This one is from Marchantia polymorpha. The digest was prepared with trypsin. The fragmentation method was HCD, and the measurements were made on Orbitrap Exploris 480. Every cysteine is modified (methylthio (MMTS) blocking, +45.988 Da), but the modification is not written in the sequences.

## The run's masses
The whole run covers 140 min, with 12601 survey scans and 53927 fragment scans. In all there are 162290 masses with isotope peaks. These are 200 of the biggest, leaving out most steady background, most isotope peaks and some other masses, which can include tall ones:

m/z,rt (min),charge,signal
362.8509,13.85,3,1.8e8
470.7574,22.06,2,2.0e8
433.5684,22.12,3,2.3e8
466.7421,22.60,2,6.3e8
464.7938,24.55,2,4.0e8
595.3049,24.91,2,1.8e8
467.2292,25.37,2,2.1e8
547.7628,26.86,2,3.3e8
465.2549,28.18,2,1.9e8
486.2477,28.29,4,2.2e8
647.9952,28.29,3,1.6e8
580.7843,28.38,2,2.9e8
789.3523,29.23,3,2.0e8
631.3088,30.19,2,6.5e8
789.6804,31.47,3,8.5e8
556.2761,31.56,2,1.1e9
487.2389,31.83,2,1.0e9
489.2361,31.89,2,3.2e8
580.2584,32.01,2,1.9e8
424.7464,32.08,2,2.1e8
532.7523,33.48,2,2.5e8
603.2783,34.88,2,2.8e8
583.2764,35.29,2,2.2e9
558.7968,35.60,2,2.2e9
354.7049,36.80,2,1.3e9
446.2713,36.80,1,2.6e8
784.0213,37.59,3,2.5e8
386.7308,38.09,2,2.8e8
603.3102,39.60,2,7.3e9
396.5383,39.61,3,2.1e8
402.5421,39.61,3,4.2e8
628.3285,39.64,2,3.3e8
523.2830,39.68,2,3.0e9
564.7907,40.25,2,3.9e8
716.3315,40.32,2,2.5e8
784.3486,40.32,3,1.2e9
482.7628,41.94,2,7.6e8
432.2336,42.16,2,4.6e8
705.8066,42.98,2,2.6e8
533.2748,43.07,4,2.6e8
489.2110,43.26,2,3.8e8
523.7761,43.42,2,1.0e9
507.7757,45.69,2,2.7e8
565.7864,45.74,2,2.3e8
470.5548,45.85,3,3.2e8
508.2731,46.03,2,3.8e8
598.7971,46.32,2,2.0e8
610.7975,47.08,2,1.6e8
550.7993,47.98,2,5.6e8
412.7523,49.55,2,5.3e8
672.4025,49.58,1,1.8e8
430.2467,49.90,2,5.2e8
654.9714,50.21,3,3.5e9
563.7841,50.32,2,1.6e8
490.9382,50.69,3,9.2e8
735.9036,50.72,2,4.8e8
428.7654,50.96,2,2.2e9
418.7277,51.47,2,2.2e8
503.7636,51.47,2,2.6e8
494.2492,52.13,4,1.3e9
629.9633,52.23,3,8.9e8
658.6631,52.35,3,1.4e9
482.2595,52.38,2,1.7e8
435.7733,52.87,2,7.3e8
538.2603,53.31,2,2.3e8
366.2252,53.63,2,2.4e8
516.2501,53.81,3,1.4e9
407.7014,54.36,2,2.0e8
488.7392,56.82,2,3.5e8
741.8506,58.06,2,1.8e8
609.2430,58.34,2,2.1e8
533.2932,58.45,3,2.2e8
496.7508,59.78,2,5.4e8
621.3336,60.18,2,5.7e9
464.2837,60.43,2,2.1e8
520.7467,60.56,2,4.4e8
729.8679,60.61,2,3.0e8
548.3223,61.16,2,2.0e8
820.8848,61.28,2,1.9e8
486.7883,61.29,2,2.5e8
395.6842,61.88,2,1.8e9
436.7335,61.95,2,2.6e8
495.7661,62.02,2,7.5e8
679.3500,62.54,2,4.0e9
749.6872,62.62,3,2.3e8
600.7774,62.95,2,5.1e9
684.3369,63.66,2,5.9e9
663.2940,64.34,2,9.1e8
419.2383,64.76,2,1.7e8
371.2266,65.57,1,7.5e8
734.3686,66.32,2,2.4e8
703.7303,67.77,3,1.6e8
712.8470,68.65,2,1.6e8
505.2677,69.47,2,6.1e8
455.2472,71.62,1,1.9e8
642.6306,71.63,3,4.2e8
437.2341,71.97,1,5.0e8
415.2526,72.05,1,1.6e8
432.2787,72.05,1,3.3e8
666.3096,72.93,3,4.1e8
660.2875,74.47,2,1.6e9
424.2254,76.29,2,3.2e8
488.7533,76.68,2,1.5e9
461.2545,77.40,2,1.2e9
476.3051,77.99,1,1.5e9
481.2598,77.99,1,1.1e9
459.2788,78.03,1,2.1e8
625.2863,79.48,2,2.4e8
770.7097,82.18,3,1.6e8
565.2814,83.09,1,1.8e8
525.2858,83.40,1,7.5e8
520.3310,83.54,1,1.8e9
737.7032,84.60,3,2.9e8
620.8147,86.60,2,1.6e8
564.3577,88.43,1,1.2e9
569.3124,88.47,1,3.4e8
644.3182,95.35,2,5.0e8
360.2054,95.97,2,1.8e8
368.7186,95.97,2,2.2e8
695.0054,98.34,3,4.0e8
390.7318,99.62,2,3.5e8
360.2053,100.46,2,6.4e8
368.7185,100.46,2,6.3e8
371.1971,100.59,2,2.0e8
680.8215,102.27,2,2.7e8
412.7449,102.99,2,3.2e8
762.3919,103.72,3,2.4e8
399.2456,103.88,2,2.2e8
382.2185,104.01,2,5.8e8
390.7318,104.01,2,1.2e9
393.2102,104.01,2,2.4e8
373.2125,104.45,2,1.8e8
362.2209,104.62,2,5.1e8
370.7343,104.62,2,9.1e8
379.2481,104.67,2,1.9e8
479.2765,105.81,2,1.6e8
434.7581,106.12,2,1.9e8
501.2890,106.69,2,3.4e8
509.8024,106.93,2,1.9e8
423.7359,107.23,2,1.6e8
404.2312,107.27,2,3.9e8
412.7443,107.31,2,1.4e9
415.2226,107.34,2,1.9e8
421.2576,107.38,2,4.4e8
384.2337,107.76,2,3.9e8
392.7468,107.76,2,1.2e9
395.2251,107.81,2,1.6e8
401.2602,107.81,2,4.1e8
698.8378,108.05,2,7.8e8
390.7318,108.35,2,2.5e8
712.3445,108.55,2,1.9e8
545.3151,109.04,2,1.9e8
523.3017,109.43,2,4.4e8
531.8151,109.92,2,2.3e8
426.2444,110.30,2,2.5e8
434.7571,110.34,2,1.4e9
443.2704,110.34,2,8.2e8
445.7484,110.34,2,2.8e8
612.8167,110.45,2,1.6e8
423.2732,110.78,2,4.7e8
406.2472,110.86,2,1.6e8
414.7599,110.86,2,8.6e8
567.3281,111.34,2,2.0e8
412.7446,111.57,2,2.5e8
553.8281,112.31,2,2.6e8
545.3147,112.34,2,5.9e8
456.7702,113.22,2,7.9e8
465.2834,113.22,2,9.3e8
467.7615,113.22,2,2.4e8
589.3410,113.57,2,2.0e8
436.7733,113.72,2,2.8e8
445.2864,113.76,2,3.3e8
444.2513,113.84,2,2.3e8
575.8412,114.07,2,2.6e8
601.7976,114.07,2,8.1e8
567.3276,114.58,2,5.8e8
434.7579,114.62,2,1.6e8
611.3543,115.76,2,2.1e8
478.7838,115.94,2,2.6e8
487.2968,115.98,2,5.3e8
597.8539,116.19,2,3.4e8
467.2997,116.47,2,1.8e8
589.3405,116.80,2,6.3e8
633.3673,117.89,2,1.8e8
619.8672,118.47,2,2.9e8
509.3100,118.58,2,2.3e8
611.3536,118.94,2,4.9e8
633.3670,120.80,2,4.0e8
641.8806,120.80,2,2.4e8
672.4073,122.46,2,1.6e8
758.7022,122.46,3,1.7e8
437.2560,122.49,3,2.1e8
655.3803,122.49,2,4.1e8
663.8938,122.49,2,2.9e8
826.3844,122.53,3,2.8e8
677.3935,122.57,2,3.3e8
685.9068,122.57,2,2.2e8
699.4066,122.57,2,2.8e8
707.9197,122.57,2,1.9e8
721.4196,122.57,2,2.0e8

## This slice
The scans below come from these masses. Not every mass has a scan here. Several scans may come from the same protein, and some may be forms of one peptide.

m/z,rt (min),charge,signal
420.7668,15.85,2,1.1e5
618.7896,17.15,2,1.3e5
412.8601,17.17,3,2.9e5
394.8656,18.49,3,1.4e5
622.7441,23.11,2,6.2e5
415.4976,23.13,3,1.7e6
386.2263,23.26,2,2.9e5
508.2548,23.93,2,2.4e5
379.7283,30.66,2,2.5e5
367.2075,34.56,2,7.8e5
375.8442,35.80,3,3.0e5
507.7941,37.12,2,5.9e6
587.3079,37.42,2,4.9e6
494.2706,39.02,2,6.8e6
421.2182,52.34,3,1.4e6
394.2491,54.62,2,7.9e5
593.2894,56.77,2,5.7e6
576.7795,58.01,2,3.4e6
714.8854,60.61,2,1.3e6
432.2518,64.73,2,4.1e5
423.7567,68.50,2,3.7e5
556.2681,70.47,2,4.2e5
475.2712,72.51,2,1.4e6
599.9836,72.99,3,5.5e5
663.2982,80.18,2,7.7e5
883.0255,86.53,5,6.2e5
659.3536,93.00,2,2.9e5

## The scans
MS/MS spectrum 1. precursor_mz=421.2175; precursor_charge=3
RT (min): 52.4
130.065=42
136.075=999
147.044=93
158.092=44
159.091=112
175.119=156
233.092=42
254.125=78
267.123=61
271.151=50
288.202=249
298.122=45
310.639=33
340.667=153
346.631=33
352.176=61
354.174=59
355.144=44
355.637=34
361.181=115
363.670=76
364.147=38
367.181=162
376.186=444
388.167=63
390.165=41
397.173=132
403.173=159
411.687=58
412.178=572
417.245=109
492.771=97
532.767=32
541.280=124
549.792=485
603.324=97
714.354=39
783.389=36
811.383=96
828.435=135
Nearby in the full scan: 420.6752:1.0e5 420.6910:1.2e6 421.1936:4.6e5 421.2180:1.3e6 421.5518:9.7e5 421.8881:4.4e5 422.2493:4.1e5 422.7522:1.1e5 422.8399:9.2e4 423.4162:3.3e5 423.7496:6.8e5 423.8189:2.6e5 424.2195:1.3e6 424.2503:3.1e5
Match: YNRPQWEIR 99%
From: AIG1-type G domain-containing protein (AXG93_3559s1010, A0A176WN24)
Fragment matches:
- 136.075: Imm-Y
- 158.092: y(1)-NH3
- 159.091: Imm-W
- 175.119: y(1)
- 271.151: internal-NR
- 288.202: y(2)
- 417.245: y(3)
- 492.771: y(7)++
- 541.280: y(8)-NH3++
- 549.792: y(8)++
- 603.324: y(4)
- 714.354: y(5)-NH3
- 828.435: y(6)

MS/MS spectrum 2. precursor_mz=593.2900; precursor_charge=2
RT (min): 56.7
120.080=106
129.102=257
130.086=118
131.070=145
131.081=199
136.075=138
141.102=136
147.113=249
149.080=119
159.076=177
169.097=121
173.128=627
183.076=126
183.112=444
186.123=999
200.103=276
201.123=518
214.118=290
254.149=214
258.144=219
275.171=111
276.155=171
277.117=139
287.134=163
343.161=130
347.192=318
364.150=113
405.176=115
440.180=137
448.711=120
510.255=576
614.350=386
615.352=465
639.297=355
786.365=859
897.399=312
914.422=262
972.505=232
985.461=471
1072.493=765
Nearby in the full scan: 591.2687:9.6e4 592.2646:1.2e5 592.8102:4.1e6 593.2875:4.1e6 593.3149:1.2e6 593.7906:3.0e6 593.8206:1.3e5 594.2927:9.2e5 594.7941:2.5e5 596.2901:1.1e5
Match: ISAQFEYAEK 99%
From: ATP synthase delta chain, chloroplastic (AXG93_1356s1050, A0A176WST2)
Fragment matches:
- 120.080: Imm-F
- 129.102: y(1)-H2O
- 130.086: y(1)-NH3
- 131.081: internal-SA-CO
- 136.075: Imm-Y
- 147.113: y(1)
- 159.076: internal-SA
- 173.128: a(2)
- 183.112: b(2)-H2O
- 200.103: internal-AQ
- 201.123: b(2)
- 254.149: b(3)-H2O
- 258.144: y(2)-H2O
- 276.155: y(2)
- 277.117: internal-FE
- 287.134: internal-SAQ
- 347.192: y(3)
- 364.150: internal-EYA
- 405.176: internal-QFE
- 440.180: internal-FEY
- 448.711: y(7)-H2O++
- 510.255: y(4)
- 639.297: y(5)
- 786.365: y(6)
- 897.399: y(7)-NH3
- 914.422: y(7)
- 985.461: y(8)
- 1072.493: y(9)

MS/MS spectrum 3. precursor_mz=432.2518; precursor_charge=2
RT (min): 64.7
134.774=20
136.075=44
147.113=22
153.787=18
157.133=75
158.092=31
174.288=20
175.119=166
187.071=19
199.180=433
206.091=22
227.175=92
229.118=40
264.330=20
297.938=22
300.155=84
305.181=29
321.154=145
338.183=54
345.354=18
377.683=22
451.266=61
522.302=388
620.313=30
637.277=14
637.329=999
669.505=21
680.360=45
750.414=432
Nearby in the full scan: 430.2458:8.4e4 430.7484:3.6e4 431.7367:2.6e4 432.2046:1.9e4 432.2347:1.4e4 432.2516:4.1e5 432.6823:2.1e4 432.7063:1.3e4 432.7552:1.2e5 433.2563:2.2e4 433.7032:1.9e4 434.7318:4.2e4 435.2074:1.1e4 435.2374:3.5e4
Match: ILDAIYR 99%
From: ATP synthase delta chain, chloroplastic (AXG93_1356s1050, A0A176WST2)
Fragment matches:
- 136.075: Imm-Y
- 158.092: y(1)-NH3
- 175.119: y(1)
- 187.071: internal-DA
- 199.180: a(2)
- 227.175: b(2)
- 229.118: internal-LD
- 300.155: internal-LDA
- 321.154: y(2)-NH3
- 338.183: y(2)
- 451.266: y(3)
- 522.302: y(4)
- 637.329: y(5)
- 750.414: y(6)

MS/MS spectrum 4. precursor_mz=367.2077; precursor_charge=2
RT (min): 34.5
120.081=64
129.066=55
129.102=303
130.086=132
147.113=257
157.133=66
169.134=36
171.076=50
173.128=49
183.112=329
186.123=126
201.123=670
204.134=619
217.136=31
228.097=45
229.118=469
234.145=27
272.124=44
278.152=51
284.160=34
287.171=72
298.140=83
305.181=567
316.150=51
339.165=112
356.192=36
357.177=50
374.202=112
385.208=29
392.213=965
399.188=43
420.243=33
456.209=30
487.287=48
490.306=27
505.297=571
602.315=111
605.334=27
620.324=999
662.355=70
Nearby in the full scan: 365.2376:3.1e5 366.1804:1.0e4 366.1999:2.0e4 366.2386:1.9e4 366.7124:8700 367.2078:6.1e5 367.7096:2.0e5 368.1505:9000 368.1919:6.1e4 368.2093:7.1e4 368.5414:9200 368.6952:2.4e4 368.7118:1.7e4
Match: LDISTGK 99%
From: Uncharacterized protein (AXG93_4888s1070, A0A176VH96)
Fragment matches:
- 129.102: y(1)-H2O
- 130.086: y(1)-NH3
- 147.113: y(1)
- 186.123: y(2)-H2O
- 201.123: a(2)
- 204.134: y(2)
- 229.118: b(2)
- 287.171: y(3)-H2O
- 298.140: internal-DIS-H2O
- 305.181: y(3)
- 316.150: internal-DIS
- 374.202: y(4)-H2O
- 392.213: y(4)
- 487.287: y(5)-H2O
- 505.297: y(5)
- 602.315: y(6)-H2O
- 620.324: y(6)

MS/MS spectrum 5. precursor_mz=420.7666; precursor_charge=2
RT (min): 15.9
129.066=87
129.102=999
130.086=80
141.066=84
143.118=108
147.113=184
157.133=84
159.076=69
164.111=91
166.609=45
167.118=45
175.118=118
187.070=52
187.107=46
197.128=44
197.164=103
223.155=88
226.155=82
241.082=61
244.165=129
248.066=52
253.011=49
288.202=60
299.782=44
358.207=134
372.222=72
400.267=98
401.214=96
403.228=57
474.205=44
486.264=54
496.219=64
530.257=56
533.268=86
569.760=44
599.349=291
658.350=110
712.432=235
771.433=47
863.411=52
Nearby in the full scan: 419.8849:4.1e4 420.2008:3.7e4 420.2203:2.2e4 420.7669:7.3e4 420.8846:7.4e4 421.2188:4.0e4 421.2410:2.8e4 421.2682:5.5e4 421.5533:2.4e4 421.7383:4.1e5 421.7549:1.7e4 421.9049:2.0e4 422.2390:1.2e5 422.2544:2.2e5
Match: KIIQNPK 99%
From: Translocon at the inner envelope membrane of chloroplasts 214 (ORF464, A0A2Z6DT97)
Fragment matches:
- 129.102: y(1)-H2O
- 130.086: y(1)-NH3
- 147.113: y(1)
- 226.155: y(2)-H2O
- 244.165: y(2)
- 358.207: y(3)
- 486.264: y(4)
- 599.349: y(5)
- 712.432: y(6)

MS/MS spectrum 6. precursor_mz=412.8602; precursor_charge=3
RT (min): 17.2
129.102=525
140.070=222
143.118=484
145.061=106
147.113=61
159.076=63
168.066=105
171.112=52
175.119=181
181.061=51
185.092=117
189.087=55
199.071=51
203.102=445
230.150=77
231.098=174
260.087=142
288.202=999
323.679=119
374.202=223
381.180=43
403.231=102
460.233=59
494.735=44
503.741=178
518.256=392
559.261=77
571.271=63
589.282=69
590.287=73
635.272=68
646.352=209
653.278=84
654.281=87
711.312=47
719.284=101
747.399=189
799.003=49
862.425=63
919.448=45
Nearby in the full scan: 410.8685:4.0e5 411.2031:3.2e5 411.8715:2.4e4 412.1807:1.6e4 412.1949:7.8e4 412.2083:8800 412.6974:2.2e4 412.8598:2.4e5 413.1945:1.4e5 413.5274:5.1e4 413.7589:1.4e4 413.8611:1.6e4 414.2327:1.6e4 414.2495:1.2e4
Match: TESGDTKDDLR 99%
From: Translation initiation factor 5A C-terminal domain-containing protein (AXG93_2402s1310, A0A176VUV1)
Fragment matches:
- 145.061: internal-SG
- 175.119: y(1)
- 203.102: a(2)
- 230.150: internal-TK
- 231.098: b(2)
- 260.087: internal-SGD
- 288.202: y(2)
- 323.679: y(5)++
- 374.202: y(6)++
- 403.231: y(3)
- 494.735: y(9)-H2O++
- 503.741: y(9)++
- 518.256: y(4)
- 559.261: y(10)-H2O++
- 646.352: y(5)
- 747.399: y(6)
- 862.425: y(7)
- 919.448: y(8)

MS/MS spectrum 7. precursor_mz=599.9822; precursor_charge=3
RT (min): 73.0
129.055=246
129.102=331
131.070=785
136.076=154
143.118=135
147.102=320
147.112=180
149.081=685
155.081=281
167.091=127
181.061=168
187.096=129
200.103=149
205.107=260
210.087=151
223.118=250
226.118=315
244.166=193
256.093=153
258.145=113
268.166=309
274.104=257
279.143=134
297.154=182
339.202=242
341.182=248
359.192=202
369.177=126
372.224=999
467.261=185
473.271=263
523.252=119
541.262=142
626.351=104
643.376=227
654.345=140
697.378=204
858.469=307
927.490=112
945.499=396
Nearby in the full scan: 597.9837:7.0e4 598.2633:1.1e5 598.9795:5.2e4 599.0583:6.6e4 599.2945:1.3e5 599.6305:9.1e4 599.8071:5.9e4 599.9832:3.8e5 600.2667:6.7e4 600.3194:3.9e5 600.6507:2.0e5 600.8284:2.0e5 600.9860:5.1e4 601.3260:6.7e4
Match: ESGLPGLAQSGGTGLTPQK 99%
From: Uncharacterized protein (AXG93_4324s1290, A0A176W1P3)
Fragment matches:
- 129.102: y(1)-H2O
- 147.112: y(1)
- 256.093: b(3)-H2O
- 258.145: y(2)-NH3
- 268.166: internal-GLP
- 274.104: b(3)
- 339.202: internal-PGLA
- 369.177: b(4)-H2O
- 372.224: y(3)
- 467.261: internal-PGLAQ
- 473.271: y(4)
- 523.252: b(6)-H2O
- 541.262: b(6)
- 626.351: y(6)-NH3
- 643.376: y(6)
- 654.345: b(7)
- 697.378: y(15)-H2O++
- 858.469: y(9)
- 927.490: y(10)-H2O
- 945.499: y(10)

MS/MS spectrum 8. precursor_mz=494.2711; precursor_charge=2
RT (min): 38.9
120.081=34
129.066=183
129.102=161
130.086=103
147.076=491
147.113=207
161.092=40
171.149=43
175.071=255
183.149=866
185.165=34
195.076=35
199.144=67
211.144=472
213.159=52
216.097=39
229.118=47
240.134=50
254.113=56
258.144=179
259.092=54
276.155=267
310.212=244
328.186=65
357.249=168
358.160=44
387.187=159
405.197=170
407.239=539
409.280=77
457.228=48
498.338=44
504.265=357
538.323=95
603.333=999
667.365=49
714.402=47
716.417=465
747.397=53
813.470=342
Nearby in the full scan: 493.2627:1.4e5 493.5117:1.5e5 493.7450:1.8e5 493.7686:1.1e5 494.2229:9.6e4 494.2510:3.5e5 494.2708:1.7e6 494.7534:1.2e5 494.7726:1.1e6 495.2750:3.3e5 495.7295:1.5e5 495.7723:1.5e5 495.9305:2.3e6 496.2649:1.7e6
Match: SSPIVVEEK 99%
From: ATP synthase delta chain, chloroplastic (AXG93_1356s1050, A0A176WST2)
Fragment matches:
- 129.102: y(1)-H2O
- 130.086: y(1)-NH3
- 147.076: a(2)
- 147.113: y(1)
- 171.149: internal-VV-CO
- 175.071: b(2)
- 183.149: internal-PI-CO
- 185.165: internal-IV-CO
- 199.144: internal-VV
- 211.144: internal-PI
- 213.159: internal-IV
- 229.118: internal-VE
- 254.113: b(3)-H2O
- 258.144: y(2)-H2O
- 259.092: internal-EE
- 276.155: y(2)
- 310.212: internal-PIV
- 328.186: internal-VVE
- 358.160: internal-VEE
- 387.187: y(3)-H2O
- 405.197: y(3)
- 407.239: y(7)++
- 409.280: internal-PIVV
- 457.228: internal-VVEE
- 504.265: y(4)
- 538.323: internal-PIVVE
- 603.333: y(5)
- 667.365: internal-PIVVEE
- 716.417: y(6)
- 813.470: y(7)

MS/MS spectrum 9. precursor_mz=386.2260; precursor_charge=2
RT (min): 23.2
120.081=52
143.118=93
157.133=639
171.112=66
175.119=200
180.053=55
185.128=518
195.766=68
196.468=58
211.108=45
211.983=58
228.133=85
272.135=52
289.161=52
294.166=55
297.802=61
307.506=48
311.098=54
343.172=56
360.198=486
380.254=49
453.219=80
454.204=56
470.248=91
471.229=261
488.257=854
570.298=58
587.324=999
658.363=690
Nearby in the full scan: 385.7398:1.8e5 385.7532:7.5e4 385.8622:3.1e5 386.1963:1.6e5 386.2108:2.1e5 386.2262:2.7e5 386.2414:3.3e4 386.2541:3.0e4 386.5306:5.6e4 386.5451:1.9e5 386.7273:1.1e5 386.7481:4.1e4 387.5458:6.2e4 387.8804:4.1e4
Match: LAVQANR 99%
From: Uncharacterized protein (AXG93_4324s1290, A0A176W1P3)
Fragment matches:
- 143.118: internal-AV-CO
- 157.133: a(2)
- 171.112: internal-AV
- 175.119: y(1)
- 185.128: b(2)
- 228.133: internal-VQ
- 272.135: y(2)-NH3
- 289.161: y(2)
- 294.166: y(5)++
- 343.172: y(3)-NH3
- 360.198: y(3)
- 470.248: y(4)-H2O
- 471.229: y(4)-NH3
- 488.257: y(4)
- 570.298: y(5)-NH3
- 587.324: y(5)
- 658.363: y(6)

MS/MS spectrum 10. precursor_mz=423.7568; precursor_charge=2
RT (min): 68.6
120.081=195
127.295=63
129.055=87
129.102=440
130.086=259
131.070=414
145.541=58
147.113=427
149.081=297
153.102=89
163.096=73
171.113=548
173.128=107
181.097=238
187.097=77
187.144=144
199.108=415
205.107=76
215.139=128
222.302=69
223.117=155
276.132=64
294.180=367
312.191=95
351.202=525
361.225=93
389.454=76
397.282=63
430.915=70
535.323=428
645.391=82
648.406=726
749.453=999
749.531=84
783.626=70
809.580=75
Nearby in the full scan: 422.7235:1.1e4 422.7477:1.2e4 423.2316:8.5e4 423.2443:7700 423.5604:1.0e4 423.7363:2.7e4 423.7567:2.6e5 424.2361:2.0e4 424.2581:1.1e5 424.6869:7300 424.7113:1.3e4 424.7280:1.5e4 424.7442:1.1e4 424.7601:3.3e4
Match: PTLIAGFK 99%
From: ATP synthase delta chain, chloroplastic (AXG93_1356s1050, A0A176WST2)
Fragment matches:
- 120.081: Imm-F
- 129.102: y(1)-H2O
- 130.086: y(1)-NH3
- 147.113: y(1)
- 171.113: a(2)
- 181.097: b(2)-H2O
- 187.144: internal-TL-CO
- 199.108: b(2)
- 215.139: internal-TL
- 276.132: internal-AGF
- 294.180: y(2)
- 312.191: b(3)
- 351.202: y(3)
- 535.323: y(5)
- 648.406: y(6)
- 749.453: y(7)

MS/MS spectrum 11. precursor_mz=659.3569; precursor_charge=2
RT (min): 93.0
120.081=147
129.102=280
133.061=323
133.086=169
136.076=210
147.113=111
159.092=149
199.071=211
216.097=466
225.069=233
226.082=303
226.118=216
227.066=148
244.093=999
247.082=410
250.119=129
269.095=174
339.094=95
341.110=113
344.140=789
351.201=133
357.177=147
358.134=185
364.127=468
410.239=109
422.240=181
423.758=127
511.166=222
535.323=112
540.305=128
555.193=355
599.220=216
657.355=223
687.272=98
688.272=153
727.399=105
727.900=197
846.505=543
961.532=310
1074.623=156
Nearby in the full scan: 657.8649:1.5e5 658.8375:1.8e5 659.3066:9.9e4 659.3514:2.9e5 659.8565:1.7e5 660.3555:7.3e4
Against scan 10, the neutral mass is about 471.20 Da heavier. Recurring here: scan 10's y(1), y(3) and y(5).
Match: NEIDPTLIAGFK 99%
From: ATP synthase delta chain, chloroplastic (AXG93_1356s1050, A0A176WST2)
Fragment matches:
- 120.081: Imm-F
- 129.102: y(1)-H2O
- 147.113: y(1)
- 216.097: a(2)
- 226.082: b(2)-H2O
- 227.066: b(2)-NH3
- 244.093: b(2)
- 351.201: y(3)
- 357.177: b(3)
- 422.240: y(4)
- 423.758: y(8)++
- 535.323: y(5)
- 846.505: y(8)
- 961.532: y(9)
- 1074.623: y(10)

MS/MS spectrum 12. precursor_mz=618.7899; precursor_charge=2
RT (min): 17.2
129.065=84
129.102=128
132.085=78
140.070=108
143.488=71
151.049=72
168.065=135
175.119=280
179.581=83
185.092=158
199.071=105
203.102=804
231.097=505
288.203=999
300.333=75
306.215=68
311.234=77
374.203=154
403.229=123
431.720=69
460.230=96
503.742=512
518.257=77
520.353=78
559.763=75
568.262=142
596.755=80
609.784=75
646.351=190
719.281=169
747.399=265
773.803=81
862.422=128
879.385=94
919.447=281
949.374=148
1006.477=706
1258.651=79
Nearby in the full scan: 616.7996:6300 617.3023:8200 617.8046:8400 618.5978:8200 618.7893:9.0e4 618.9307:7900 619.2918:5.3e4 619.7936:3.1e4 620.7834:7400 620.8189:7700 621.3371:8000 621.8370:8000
The same neutral mass as scan 6, at another charge and at about the same time. The peaks in common include that scan's y(3), y(4), y(5), y(6), y(6)++, y(7), y(8) and y(9)++.
Match: TESGDTKDDLR 99%
From: Translation initiation factor 5A C-terminal domain-containing protein (AXG93_2402s1310, A0A176VUV1)
Fragment matches:
- 175.119: y(1)
- 203.102: a(2)
- 231.097: b(2)
- 288.203: y(2)
- 374.203: y(6)++
- 403.229: y(3)
- 431.720: y(7)++
- 460.230: y(8)++
- 503.742: y(9)++
- 518.257: y(4)
- 568.262: y(10)++
- 609.784: precursor-H2O++
- 646.351: y(5)
- 747.399: y(6)
- 862.422: y(7)
- 919.447: y(8)
- 949.374: b(9)
- 1006.477: y(9)

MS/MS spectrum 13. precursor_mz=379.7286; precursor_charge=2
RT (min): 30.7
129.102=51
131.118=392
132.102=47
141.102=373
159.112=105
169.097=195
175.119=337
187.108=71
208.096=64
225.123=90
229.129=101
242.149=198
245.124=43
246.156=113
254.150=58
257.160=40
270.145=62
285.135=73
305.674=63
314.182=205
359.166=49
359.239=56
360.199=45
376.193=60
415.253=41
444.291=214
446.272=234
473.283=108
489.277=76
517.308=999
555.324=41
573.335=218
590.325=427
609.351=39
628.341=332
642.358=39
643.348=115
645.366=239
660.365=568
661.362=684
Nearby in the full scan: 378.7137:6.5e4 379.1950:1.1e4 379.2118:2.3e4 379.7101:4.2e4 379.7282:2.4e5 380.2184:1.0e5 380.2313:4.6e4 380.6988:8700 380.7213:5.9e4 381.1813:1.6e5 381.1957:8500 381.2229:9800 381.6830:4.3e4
Match: LQASIAR 98%
From: Lon protease homolog, mitochondrial (AXG93_1200s1460, A0A176WK88)
Fragment matches:
- 175.119: y(1)
- 225.123: b(2)-NH3
- 229.129: y(2)-NH3
- 242.149: b(2)
- 246.156: y(2)
- 314.182: y(6)-H2O++
- 359.239: y(3)
- 446.272: y(4)
- 517.308: y(5)
- 628.341: y(6)-NH3
- 645.366: y(6)

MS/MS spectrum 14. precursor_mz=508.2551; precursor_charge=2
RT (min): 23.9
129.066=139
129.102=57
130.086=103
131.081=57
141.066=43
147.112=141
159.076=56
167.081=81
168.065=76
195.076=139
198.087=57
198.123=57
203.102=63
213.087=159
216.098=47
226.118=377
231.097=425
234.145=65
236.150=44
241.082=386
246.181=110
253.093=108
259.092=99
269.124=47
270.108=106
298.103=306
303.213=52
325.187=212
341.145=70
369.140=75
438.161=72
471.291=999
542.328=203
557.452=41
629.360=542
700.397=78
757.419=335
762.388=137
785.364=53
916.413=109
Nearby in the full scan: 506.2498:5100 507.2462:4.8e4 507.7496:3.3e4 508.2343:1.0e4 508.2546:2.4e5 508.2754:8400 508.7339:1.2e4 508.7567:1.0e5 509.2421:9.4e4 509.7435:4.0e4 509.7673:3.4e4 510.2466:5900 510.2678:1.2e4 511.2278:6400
Match: EEGASAPQVK 99%
From: Histone deacetylase interacting domain-containing protein (Mp_3g02880, A0AAF6AWV3)
Fragment matches:
- 129.066: internal-GA
- 129.102: y(1)-H2O
- 130.086: y(1)-NH3
- 131.081: internal-AS-CO
- 141.066: internal-AS-H2O
- 147.112: y(1)
- 159.076: internal-AS
- 198.087: internal-GAS-H2O
- 198.123: internal-PQ-CO
- 216.098: internal-GAS
- 226.118: internal-PQ
- 231.097: a(2)
- 241.082: b(2)-H2O
- 246.181: y(2)
- 259.092: b(2)
- 298.103: b(3)-H2O
- 325.187: internal-PQV
- 369.140: b(4)-H2O
- 471.291: y(4)
- 542.328: y(5)
- 629.360: y(6)
- 700.397: y(7)
- 757.419: y(8)

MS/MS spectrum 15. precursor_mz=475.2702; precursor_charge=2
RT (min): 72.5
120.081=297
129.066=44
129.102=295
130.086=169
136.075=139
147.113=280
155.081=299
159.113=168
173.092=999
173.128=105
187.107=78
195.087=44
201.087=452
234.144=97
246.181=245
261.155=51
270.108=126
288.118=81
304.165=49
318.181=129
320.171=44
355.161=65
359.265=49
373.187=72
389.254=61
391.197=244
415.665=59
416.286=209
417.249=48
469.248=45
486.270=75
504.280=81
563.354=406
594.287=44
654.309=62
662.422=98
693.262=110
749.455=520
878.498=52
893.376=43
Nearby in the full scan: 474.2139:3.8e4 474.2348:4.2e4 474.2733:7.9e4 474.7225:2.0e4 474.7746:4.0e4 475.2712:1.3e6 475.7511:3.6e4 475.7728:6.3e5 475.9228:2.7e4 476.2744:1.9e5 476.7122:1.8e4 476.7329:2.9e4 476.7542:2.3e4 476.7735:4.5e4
Match: AESVFGIVK 99%
From: Uncharacterized protein (AXG93_4324s1290, A0A176W1P3)
Fragment matches:
- 120.081: Imm-F
- 129.102: y(1)-H2O
- 130.086: y(1)-NH3
- 147.113: y(1)
- 159.113: internal-SV-CO
- 173.092: a(2)
- 187.107: internal-SV
- 201.087: b(2)
- 246.181: y(2)
- 270.108: b(3)-H2O
- 288.118: b(3)
- 304.165: internal-VFG
- 318.181: internal-FGI
- 359.265: y(3)
- 391.197: internal-SVFG
- 416.286: y(4)
- 417.249: internal-VFGI
- 563.354: y(5)
- 662.422: y(6)
- 749.455: y(7)
- 878.498: y(8)

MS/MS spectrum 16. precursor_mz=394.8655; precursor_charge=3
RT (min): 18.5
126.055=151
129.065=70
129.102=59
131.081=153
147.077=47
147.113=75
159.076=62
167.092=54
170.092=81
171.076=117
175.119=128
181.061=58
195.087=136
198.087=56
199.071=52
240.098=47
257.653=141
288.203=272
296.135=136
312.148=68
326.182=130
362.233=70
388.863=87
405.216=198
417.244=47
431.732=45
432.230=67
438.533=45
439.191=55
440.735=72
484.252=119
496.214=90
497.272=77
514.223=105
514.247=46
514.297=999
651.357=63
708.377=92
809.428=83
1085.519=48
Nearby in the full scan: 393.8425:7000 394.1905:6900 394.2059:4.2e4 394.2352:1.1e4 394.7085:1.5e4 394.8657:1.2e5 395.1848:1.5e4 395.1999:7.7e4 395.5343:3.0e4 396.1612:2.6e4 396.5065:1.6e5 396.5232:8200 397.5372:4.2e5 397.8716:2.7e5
Match: QSSATGHPEIR 99%
From: Uncharacterized protein (AXG93_4888s1070, A0A176VH96)
Fragment matches:
- 131.081: internal-SA-CO
- 159.076: internal-SA
- 167.092: internal-GH-CO
- 175.119: y(1)
- 195.087: internal-GH
- 198.087: b(2)-H2O
- 199.071: b(2)-NH3
- 257.653: y(4)++
- 288.203: y(2)
- 296.135: internal-TGH
- 326.182: y(5)++
- 388.863: precursor-H2O+++
- 405.216: y(7)++
- 417.244: y(3)
- 431.732: y(8)-H2O++
- 439.191: b(9)-H2O++
- 440.735: y(8)++
- 484.252: y(9)++
- 497.272: y(4)-NH3
- 514.223: b(6)-H2O
- 514.297: y(4)
- 651.357: y(5)
- 708.377: y(6)
- 809.428: y(7)

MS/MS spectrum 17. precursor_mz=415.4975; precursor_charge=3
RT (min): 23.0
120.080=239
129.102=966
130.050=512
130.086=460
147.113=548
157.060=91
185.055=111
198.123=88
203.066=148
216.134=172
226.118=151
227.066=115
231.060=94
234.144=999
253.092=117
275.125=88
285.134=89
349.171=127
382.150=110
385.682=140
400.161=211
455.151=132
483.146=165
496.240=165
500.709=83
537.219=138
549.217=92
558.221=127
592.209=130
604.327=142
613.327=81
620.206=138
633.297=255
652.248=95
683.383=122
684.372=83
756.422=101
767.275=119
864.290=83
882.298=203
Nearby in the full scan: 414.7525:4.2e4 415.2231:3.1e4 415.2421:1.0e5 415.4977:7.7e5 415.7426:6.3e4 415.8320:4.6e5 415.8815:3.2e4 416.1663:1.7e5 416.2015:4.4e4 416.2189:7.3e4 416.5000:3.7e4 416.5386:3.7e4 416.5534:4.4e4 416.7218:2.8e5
Match: [Acetyl]-SDDDHHFDSK 99%
From: Translation initiation factor 5A C-terminal domain-containing protein (AXG93_2402s1310, A0A176VUV1)
Fragment matches:
- 120.080: Imm-F
- 129.102: y(1)-H2O
- 130.050: b(1)
- 130.086: y(1)-NH3
- 147.113: y(1)
- 185.055: internal-DS-H2O
- 203.066: internal-DS
- 216.134: y(2)-H2O
- 227.066: b(2)-H2O
- 231.060: internal-DD
- 234.144: y(2)
- 253.092: internal-DH
- 275.125: internal-HH
- 285.134: internal-HF
- 349.171: y(3)
- 385.682: y(6)++
- 400.161: internal-HFD
- 483.146: internal-DDDH
- 496.240: y(4)
- 500.709: y(8)++
- 537.219: internal-DHHF
- 549.217: y(9)-H2O++
- 558.221: y(9)++
- 633.297: y(5)

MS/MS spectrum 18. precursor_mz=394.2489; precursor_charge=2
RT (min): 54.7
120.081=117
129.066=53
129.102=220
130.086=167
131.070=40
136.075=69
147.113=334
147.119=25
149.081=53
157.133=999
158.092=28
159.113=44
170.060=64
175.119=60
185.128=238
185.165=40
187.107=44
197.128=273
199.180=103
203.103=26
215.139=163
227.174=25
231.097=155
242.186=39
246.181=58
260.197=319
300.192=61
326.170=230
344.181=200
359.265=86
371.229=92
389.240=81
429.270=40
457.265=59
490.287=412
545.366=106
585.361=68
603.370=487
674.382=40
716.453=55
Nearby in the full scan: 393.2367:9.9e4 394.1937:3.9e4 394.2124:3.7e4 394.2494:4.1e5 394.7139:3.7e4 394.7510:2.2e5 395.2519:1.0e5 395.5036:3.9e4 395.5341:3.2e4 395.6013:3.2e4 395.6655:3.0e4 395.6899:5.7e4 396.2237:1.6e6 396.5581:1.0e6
Match: ALITEIK 95%
From: Histone deacetylase interacting domain-containing protein (Mp_3g02880, A0AAF6AWV3)
Fragment matches:
- 129.102: y(1)-H2O
- 130.086: y(1)-NH3
- 147.113: y(1)
- 157.133: a(2)
- 185.128: b(2)
- 197.128: internal-IT-H2O
- 199.180: internal-LI-CO
- 203.103: internal-TE-CO
- 215.139: internal-IT
- 227.174: internal-LI
- 231.097: internal-TE
- 242.186: y(2)-H2O
- 260.197: y(2)
- 326.170: internal-ITE-H2O
- 344.181: internal-ITE
- 371.229: y(3)-H2O
- 389.240: y(3)
- 457.265: internal-LITE
- 490.287: y(4)
- 585.361: y(5)-H2O
- 603.370: y(5)
- 716.453: y(6)

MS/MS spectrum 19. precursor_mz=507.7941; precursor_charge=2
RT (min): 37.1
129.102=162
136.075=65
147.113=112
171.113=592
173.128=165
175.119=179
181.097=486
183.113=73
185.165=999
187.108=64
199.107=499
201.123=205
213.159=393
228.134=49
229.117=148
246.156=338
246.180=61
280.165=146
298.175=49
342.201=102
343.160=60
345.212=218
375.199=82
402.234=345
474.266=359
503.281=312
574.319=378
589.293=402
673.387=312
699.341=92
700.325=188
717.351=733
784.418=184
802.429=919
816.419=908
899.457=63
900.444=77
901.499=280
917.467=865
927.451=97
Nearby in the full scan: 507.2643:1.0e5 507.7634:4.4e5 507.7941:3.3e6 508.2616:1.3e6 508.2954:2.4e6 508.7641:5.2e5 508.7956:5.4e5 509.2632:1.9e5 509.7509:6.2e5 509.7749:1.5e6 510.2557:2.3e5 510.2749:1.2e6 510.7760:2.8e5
Match: IVEVATGPTK 99%
From: AIG1-type G domain-containing protein (AXG93_3559s1010, A0A176WN24)
Fragment matches:
- 129.102: y(1)-H2O
- 147.113: y(1)
- 185.165: a(2)
- 213.159: b(2)
- 342.201: b(3)
- 345.212: y(3)
- 402.234: y(4)
- 503.281: y(5)
- 574.319: y(6)
- 673.387: y(7)
- 784.418: y(8)-H2O
- 802.429: y(8)
- 901.499: y(9)

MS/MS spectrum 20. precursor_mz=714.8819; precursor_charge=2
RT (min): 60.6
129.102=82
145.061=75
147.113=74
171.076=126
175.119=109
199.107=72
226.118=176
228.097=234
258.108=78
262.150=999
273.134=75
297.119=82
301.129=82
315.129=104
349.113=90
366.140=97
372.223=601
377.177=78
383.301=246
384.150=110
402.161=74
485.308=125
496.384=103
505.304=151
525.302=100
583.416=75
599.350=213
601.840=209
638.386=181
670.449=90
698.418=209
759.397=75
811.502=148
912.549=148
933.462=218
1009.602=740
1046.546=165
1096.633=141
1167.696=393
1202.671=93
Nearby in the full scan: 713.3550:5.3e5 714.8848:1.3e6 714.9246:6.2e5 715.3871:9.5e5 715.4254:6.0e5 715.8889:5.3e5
Match: GSTSSPTLVNLPQK 90%
From: Uncharacterized protein (AXG93_4888s1070, A0A176VH96)
Fragment matches:
- 129.102: y(1)-H2O
- 145.061: b(2)
- 147.113: y(1)
- 199.107: internal-PT
- 226.118: internal-PQ
- 228.097: b(3)-H2O
- 315.129: b(4)-H2O
- 372.223: y(3)
- 402.161: b(5)-H2O
- 485.308: y(4)
- 505.304: y(9)++
- 525.302: internal-PTLVN
- 599.350: y(5)
- 638.386: internal-PTLVNL
- 698.418: y(6)
- 811.502: y(7)
- 912.549: y(8)
- 1009.602: y(9)
- 1096.633: y(10)

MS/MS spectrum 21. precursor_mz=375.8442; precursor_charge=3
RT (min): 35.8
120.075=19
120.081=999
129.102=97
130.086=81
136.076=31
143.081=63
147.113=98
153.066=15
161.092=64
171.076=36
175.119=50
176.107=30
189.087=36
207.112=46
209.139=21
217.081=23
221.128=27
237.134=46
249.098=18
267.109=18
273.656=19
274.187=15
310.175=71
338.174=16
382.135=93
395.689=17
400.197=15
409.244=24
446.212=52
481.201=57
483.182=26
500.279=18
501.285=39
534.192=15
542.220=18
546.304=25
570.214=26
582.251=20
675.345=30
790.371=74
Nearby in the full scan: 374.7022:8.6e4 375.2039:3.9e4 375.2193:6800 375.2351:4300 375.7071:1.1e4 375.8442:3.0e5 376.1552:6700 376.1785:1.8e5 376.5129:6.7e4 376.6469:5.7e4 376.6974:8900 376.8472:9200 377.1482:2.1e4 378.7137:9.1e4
Match: FSTDEHVYK 99%
From: Histone deacetylase interacting domain-containing protein (Mp_3g02880, A0AAF6AWV3)
Fragment matches:
- 120.081: Imm-F
- 129.102: y(1)-H2O
- 130.086: y(1)-NH3
- 136.076: Imm-Y
- 147.113: y(1)
- 161.092: internal-ST-CO
- 171.076: internal-ST-H2O
- 189.087: internal-ST
- 207.112: a(2)
- 209.139: internal-HV-CO
- 217.081: internal-TD
- 237.134: internal-HV
- 249.098: internal-EH-H2O
- 267.109: internal-EH
- 273.656: y(4)++
- 310.175: y(2)
- 338.174: y(5)++
- 382.135: internal-DEH
- 395.689: y(6)++
- 400.197: internal-HVY
- 409.244: y(3)
- 446.212: y(7)++
- 481.201: b(8)-H2O++
- 483.182: internal-TDEH
- 546.304: y(4)
- 675.345: y(5)
- 790.371: y(6)

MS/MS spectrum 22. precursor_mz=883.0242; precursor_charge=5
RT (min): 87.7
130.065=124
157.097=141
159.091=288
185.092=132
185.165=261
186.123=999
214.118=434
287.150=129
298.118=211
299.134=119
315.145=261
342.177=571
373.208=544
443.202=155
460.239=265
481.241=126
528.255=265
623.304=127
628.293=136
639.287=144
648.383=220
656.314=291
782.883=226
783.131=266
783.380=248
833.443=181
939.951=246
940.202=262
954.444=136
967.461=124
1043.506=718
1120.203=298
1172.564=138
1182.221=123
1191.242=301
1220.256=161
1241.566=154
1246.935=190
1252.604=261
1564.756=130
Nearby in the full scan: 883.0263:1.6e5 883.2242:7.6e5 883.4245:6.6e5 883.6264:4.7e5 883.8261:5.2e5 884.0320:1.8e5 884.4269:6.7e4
Match: unassigned

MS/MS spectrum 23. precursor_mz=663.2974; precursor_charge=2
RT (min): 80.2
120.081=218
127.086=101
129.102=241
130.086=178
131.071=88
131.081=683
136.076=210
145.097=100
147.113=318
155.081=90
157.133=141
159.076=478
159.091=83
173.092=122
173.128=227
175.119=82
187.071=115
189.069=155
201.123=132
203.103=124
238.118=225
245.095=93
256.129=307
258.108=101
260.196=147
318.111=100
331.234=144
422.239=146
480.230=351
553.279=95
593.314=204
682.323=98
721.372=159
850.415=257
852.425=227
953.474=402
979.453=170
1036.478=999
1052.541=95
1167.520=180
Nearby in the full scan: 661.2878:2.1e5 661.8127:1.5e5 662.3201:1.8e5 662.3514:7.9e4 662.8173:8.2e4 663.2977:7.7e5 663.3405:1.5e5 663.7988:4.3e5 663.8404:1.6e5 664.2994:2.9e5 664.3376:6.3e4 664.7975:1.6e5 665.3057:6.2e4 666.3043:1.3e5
Match: SAMGEEQICALK 99%
From: Translation initiation factor 5A C-terminal domain-containing protein (AXG93_2402s1310, A0A176VUV1)
Fragment matches:
- 129.102: y(1)-H2O
- 130.086: y(1)-NH3
- 131.081: a(2)
- 147.113: y(1)
- 159.076: b(2)
- 187.071: internal-GE
- 189.069: internal-MG
- 258.108: internal-EQ
- 260.196: y(2)
- 318.111: internal-MGE
- 331.234: y(3)
- 480.230: y(4)
- 593.314: y(5)
- 721.372: y(6)
- 850.415: y(7)
- 979.453: y(8)
- 1036.478: y(9)
- 1167.520: y(10)

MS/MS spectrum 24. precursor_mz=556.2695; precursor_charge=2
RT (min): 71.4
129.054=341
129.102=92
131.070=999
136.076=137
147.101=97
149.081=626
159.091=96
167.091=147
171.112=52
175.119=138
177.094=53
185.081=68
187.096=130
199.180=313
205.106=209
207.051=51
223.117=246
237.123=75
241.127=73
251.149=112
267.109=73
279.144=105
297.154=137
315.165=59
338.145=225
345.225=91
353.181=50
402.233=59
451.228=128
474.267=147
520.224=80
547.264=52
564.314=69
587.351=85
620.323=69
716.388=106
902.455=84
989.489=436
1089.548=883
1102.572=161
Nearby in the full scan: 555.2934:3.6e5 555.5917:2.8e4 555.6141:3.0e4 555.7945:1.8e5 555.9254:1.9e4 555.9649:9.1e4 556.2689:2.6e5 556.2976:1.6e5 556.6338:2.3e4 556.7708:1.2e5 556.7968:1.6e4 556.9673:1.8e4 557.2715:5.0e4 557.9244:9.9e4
Match: unknown

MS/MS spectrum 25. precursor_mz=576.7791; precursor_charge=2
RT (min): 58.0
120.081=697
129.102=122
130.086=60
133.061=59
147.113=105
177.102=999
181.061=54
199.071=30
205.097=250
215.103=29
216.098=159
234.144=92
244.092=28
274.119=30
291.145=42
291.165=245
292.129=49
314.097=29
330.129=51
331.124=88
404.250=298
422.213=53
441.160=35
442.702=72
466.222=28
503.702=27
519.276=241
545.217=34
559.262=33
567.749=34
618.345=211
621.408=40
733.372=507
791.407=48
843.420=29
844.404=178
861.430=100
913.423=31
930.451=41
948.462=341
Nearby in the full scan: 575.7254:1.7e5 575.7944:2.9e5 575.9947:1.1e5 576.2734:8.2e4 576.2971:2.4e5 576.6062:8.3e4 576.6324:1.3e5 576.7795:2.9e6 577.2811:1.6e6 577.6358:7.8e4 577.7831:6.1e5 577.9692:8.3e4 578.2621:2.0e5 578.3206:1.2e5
Match: GFSQDVDLGSK 99%
From: Uncharacterized protein (AXG93_4324s1290, A0A176W1P3)
Fragment matches:
- 120.081: Imm-F
- 129.102: y(1)-H2O
- 130.086: y(1)-NH3
- 147.113: y(1)
- 177.102: a(2)
- 205.097: b(2)
- 215.103: internal-DV
- 216.098: internal-SQ
- 234.144: y(2)
- 244.092: internal-QD
- 274.119: b(3)-H2O
- 291.165: y(3)
- 292.129: b(3)
- 330.129: internal-DVD
- 331.124: internal-SQD
- 404.250: y(4)
- 422.213: y(8)-H2O++
- 466.222: y(9)-NH3++
- 519.276: y(5)
- 618.345: y(6)
- 733.372: y(7)
- 843.420: y(8)-H2O
- 844.404: y(8)-NH3
- 861.430: y(8)
- 930.451: y(9)-H2O
- 948.462: y(9)

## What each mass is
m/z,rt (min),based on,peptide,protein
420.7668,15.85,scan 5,KIIQNPK,ORF464
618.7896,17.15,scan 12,TESGDTKDDLR,Translation initiation factor 5A C-terminal domain-containing protein (A0A176VUV1)
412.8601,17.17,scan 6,TESGDTKDDLR,Translation initiation factor 5A C-terminal domain-containing protein (A0A176VUV1)
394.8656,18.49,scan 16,QSSATGHPEIR,Uncharacterized protein (A0A176VH96)
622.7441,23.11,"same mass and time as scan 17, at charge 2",[Acetyl]-SDDDHHFDSK,Translation initiation factor 5A C-terminal domain-containing protein (A0A176VUV1)
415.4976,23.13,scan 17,[Acetyl]-SDDDHHFDSK,Translation initiation factor 5A C-terminal domain-containing protein (A0A176VUV1)
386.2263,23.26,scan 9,LAVQANR,Uncharacterized protein (A0A176W1P3)
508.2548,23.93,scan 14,EEGASAPQVK,Histone deacetylase interacting domain-containing protein (A0AAF6AWV3)
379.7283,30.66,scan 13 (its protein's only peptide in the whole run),LQASIAR,"Lon protease homolog, mitochondrial (A0A176WK88) (rests on one peptide)"
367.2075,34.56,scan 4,LDISTGK,Uncharacterized protein (A0A176VH96)
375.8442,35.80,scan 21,FSTDEHVYK,Histone deacetylase interacting domain-containing protein (A0AAF6AWV3)
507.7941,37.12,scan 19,IVEVATGPTK,AIG1-type G domain-containing protein (A0A176WN24)
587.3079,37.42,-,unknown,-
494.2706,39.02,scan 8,SSPIVVEEK,"ATP synthase delta chain, chloroplastic (A0A176WST2)"
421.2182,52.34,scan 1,YNRPQWEIR,AIG1-type G domain-containing protein (A0A176WN24)
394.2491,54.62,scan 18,ALITEIK,Histone deacetylase interacting domain-containing protein (A0AAF6AWV3)
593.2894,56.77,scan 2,ISAQFEYAEK,"ATP synthase delta chain, chloroplastic (A0A176WST2)"
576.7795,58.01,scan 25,GFSQDVDLGSK,Uncharacterized protein (A0A176W1P3)
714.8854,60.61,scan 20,GSTSSPTLVNLPQK,Uncharacterized protein (A0A176VH96)
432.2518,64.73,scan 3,ILDAIYR,"ATP synthase delta chain, chloroplastic (A0A176WST2)"
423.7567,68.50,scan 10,PTLIAGFK,"ATP synthase delta chain, chloroplastic (A0A176WST2)"
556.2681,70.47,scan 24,unknown,-
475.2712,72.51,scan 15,AESVFGIVK,Uncharacterized protein (A0A176W1P3)
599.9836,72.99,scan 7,ESGLPGLAQSGGTGLTPQK,Uncharacterized protein (A0A176W1P3)
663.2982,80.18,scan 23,SAMGEEQICALK,Translation initiation factor 5A C-terminal domain-containing protein (A0A176VUV1)
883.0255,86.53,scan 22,unknown,-
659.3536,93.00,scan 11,NEIDPTLIAGFK,"ATP synthase delta chain, chloroplastic (A0A176WST2)"

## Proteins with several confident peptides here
- Scans 1 and 19: 2 peptides of AIG1-type G domain-containing protein (AXG93_3559s1010, A0A176WN24). These scans cover residues 339-348 and 398-406 of its 456 residues.
- Scans 2, 3, 8, 10 and 11: 5 peptides of ATP synthase delta chain, chloroplastic (AXG93_1356s1050, A0A176WST2). These scans cover residues 265-271, 290-298, 385-396 and 418-427 of its 431 residues.
- Scans 4, 16 and 20: 3 peptides of Uncharacterized protein (AXG93_4888s1070, A0A176VH96). These scans cover residues 95-105, 205-211 and 252-265 of its 793 residues.
- Scans 6, 12, 17 and 23: 3 peptides of Translation initiation factor 5A C-terminal domain-containing protein (AXG93_2402s1310, A0A176VUV1). These scans cover residues 174-183, 278-288 and 315-326 of its 332 residues.
- Scans 7, 9, 15 and 25: 4 peptides of Uncharacterized protein (AXG93_4324s1290, A0A176W1P3). These scans cover residues 969-979, 996-1004, 1063-1069 and 1155-1173 of its 1478 residues.
- Scans 14, 18 and 21: 3 peptides of Histone deacetylase interacting domain-containing protein (Mp_3g02880, A0AAF6AWV3). These scans cover residues 6-15, 149-157 and 716-722 of its 1408 residues.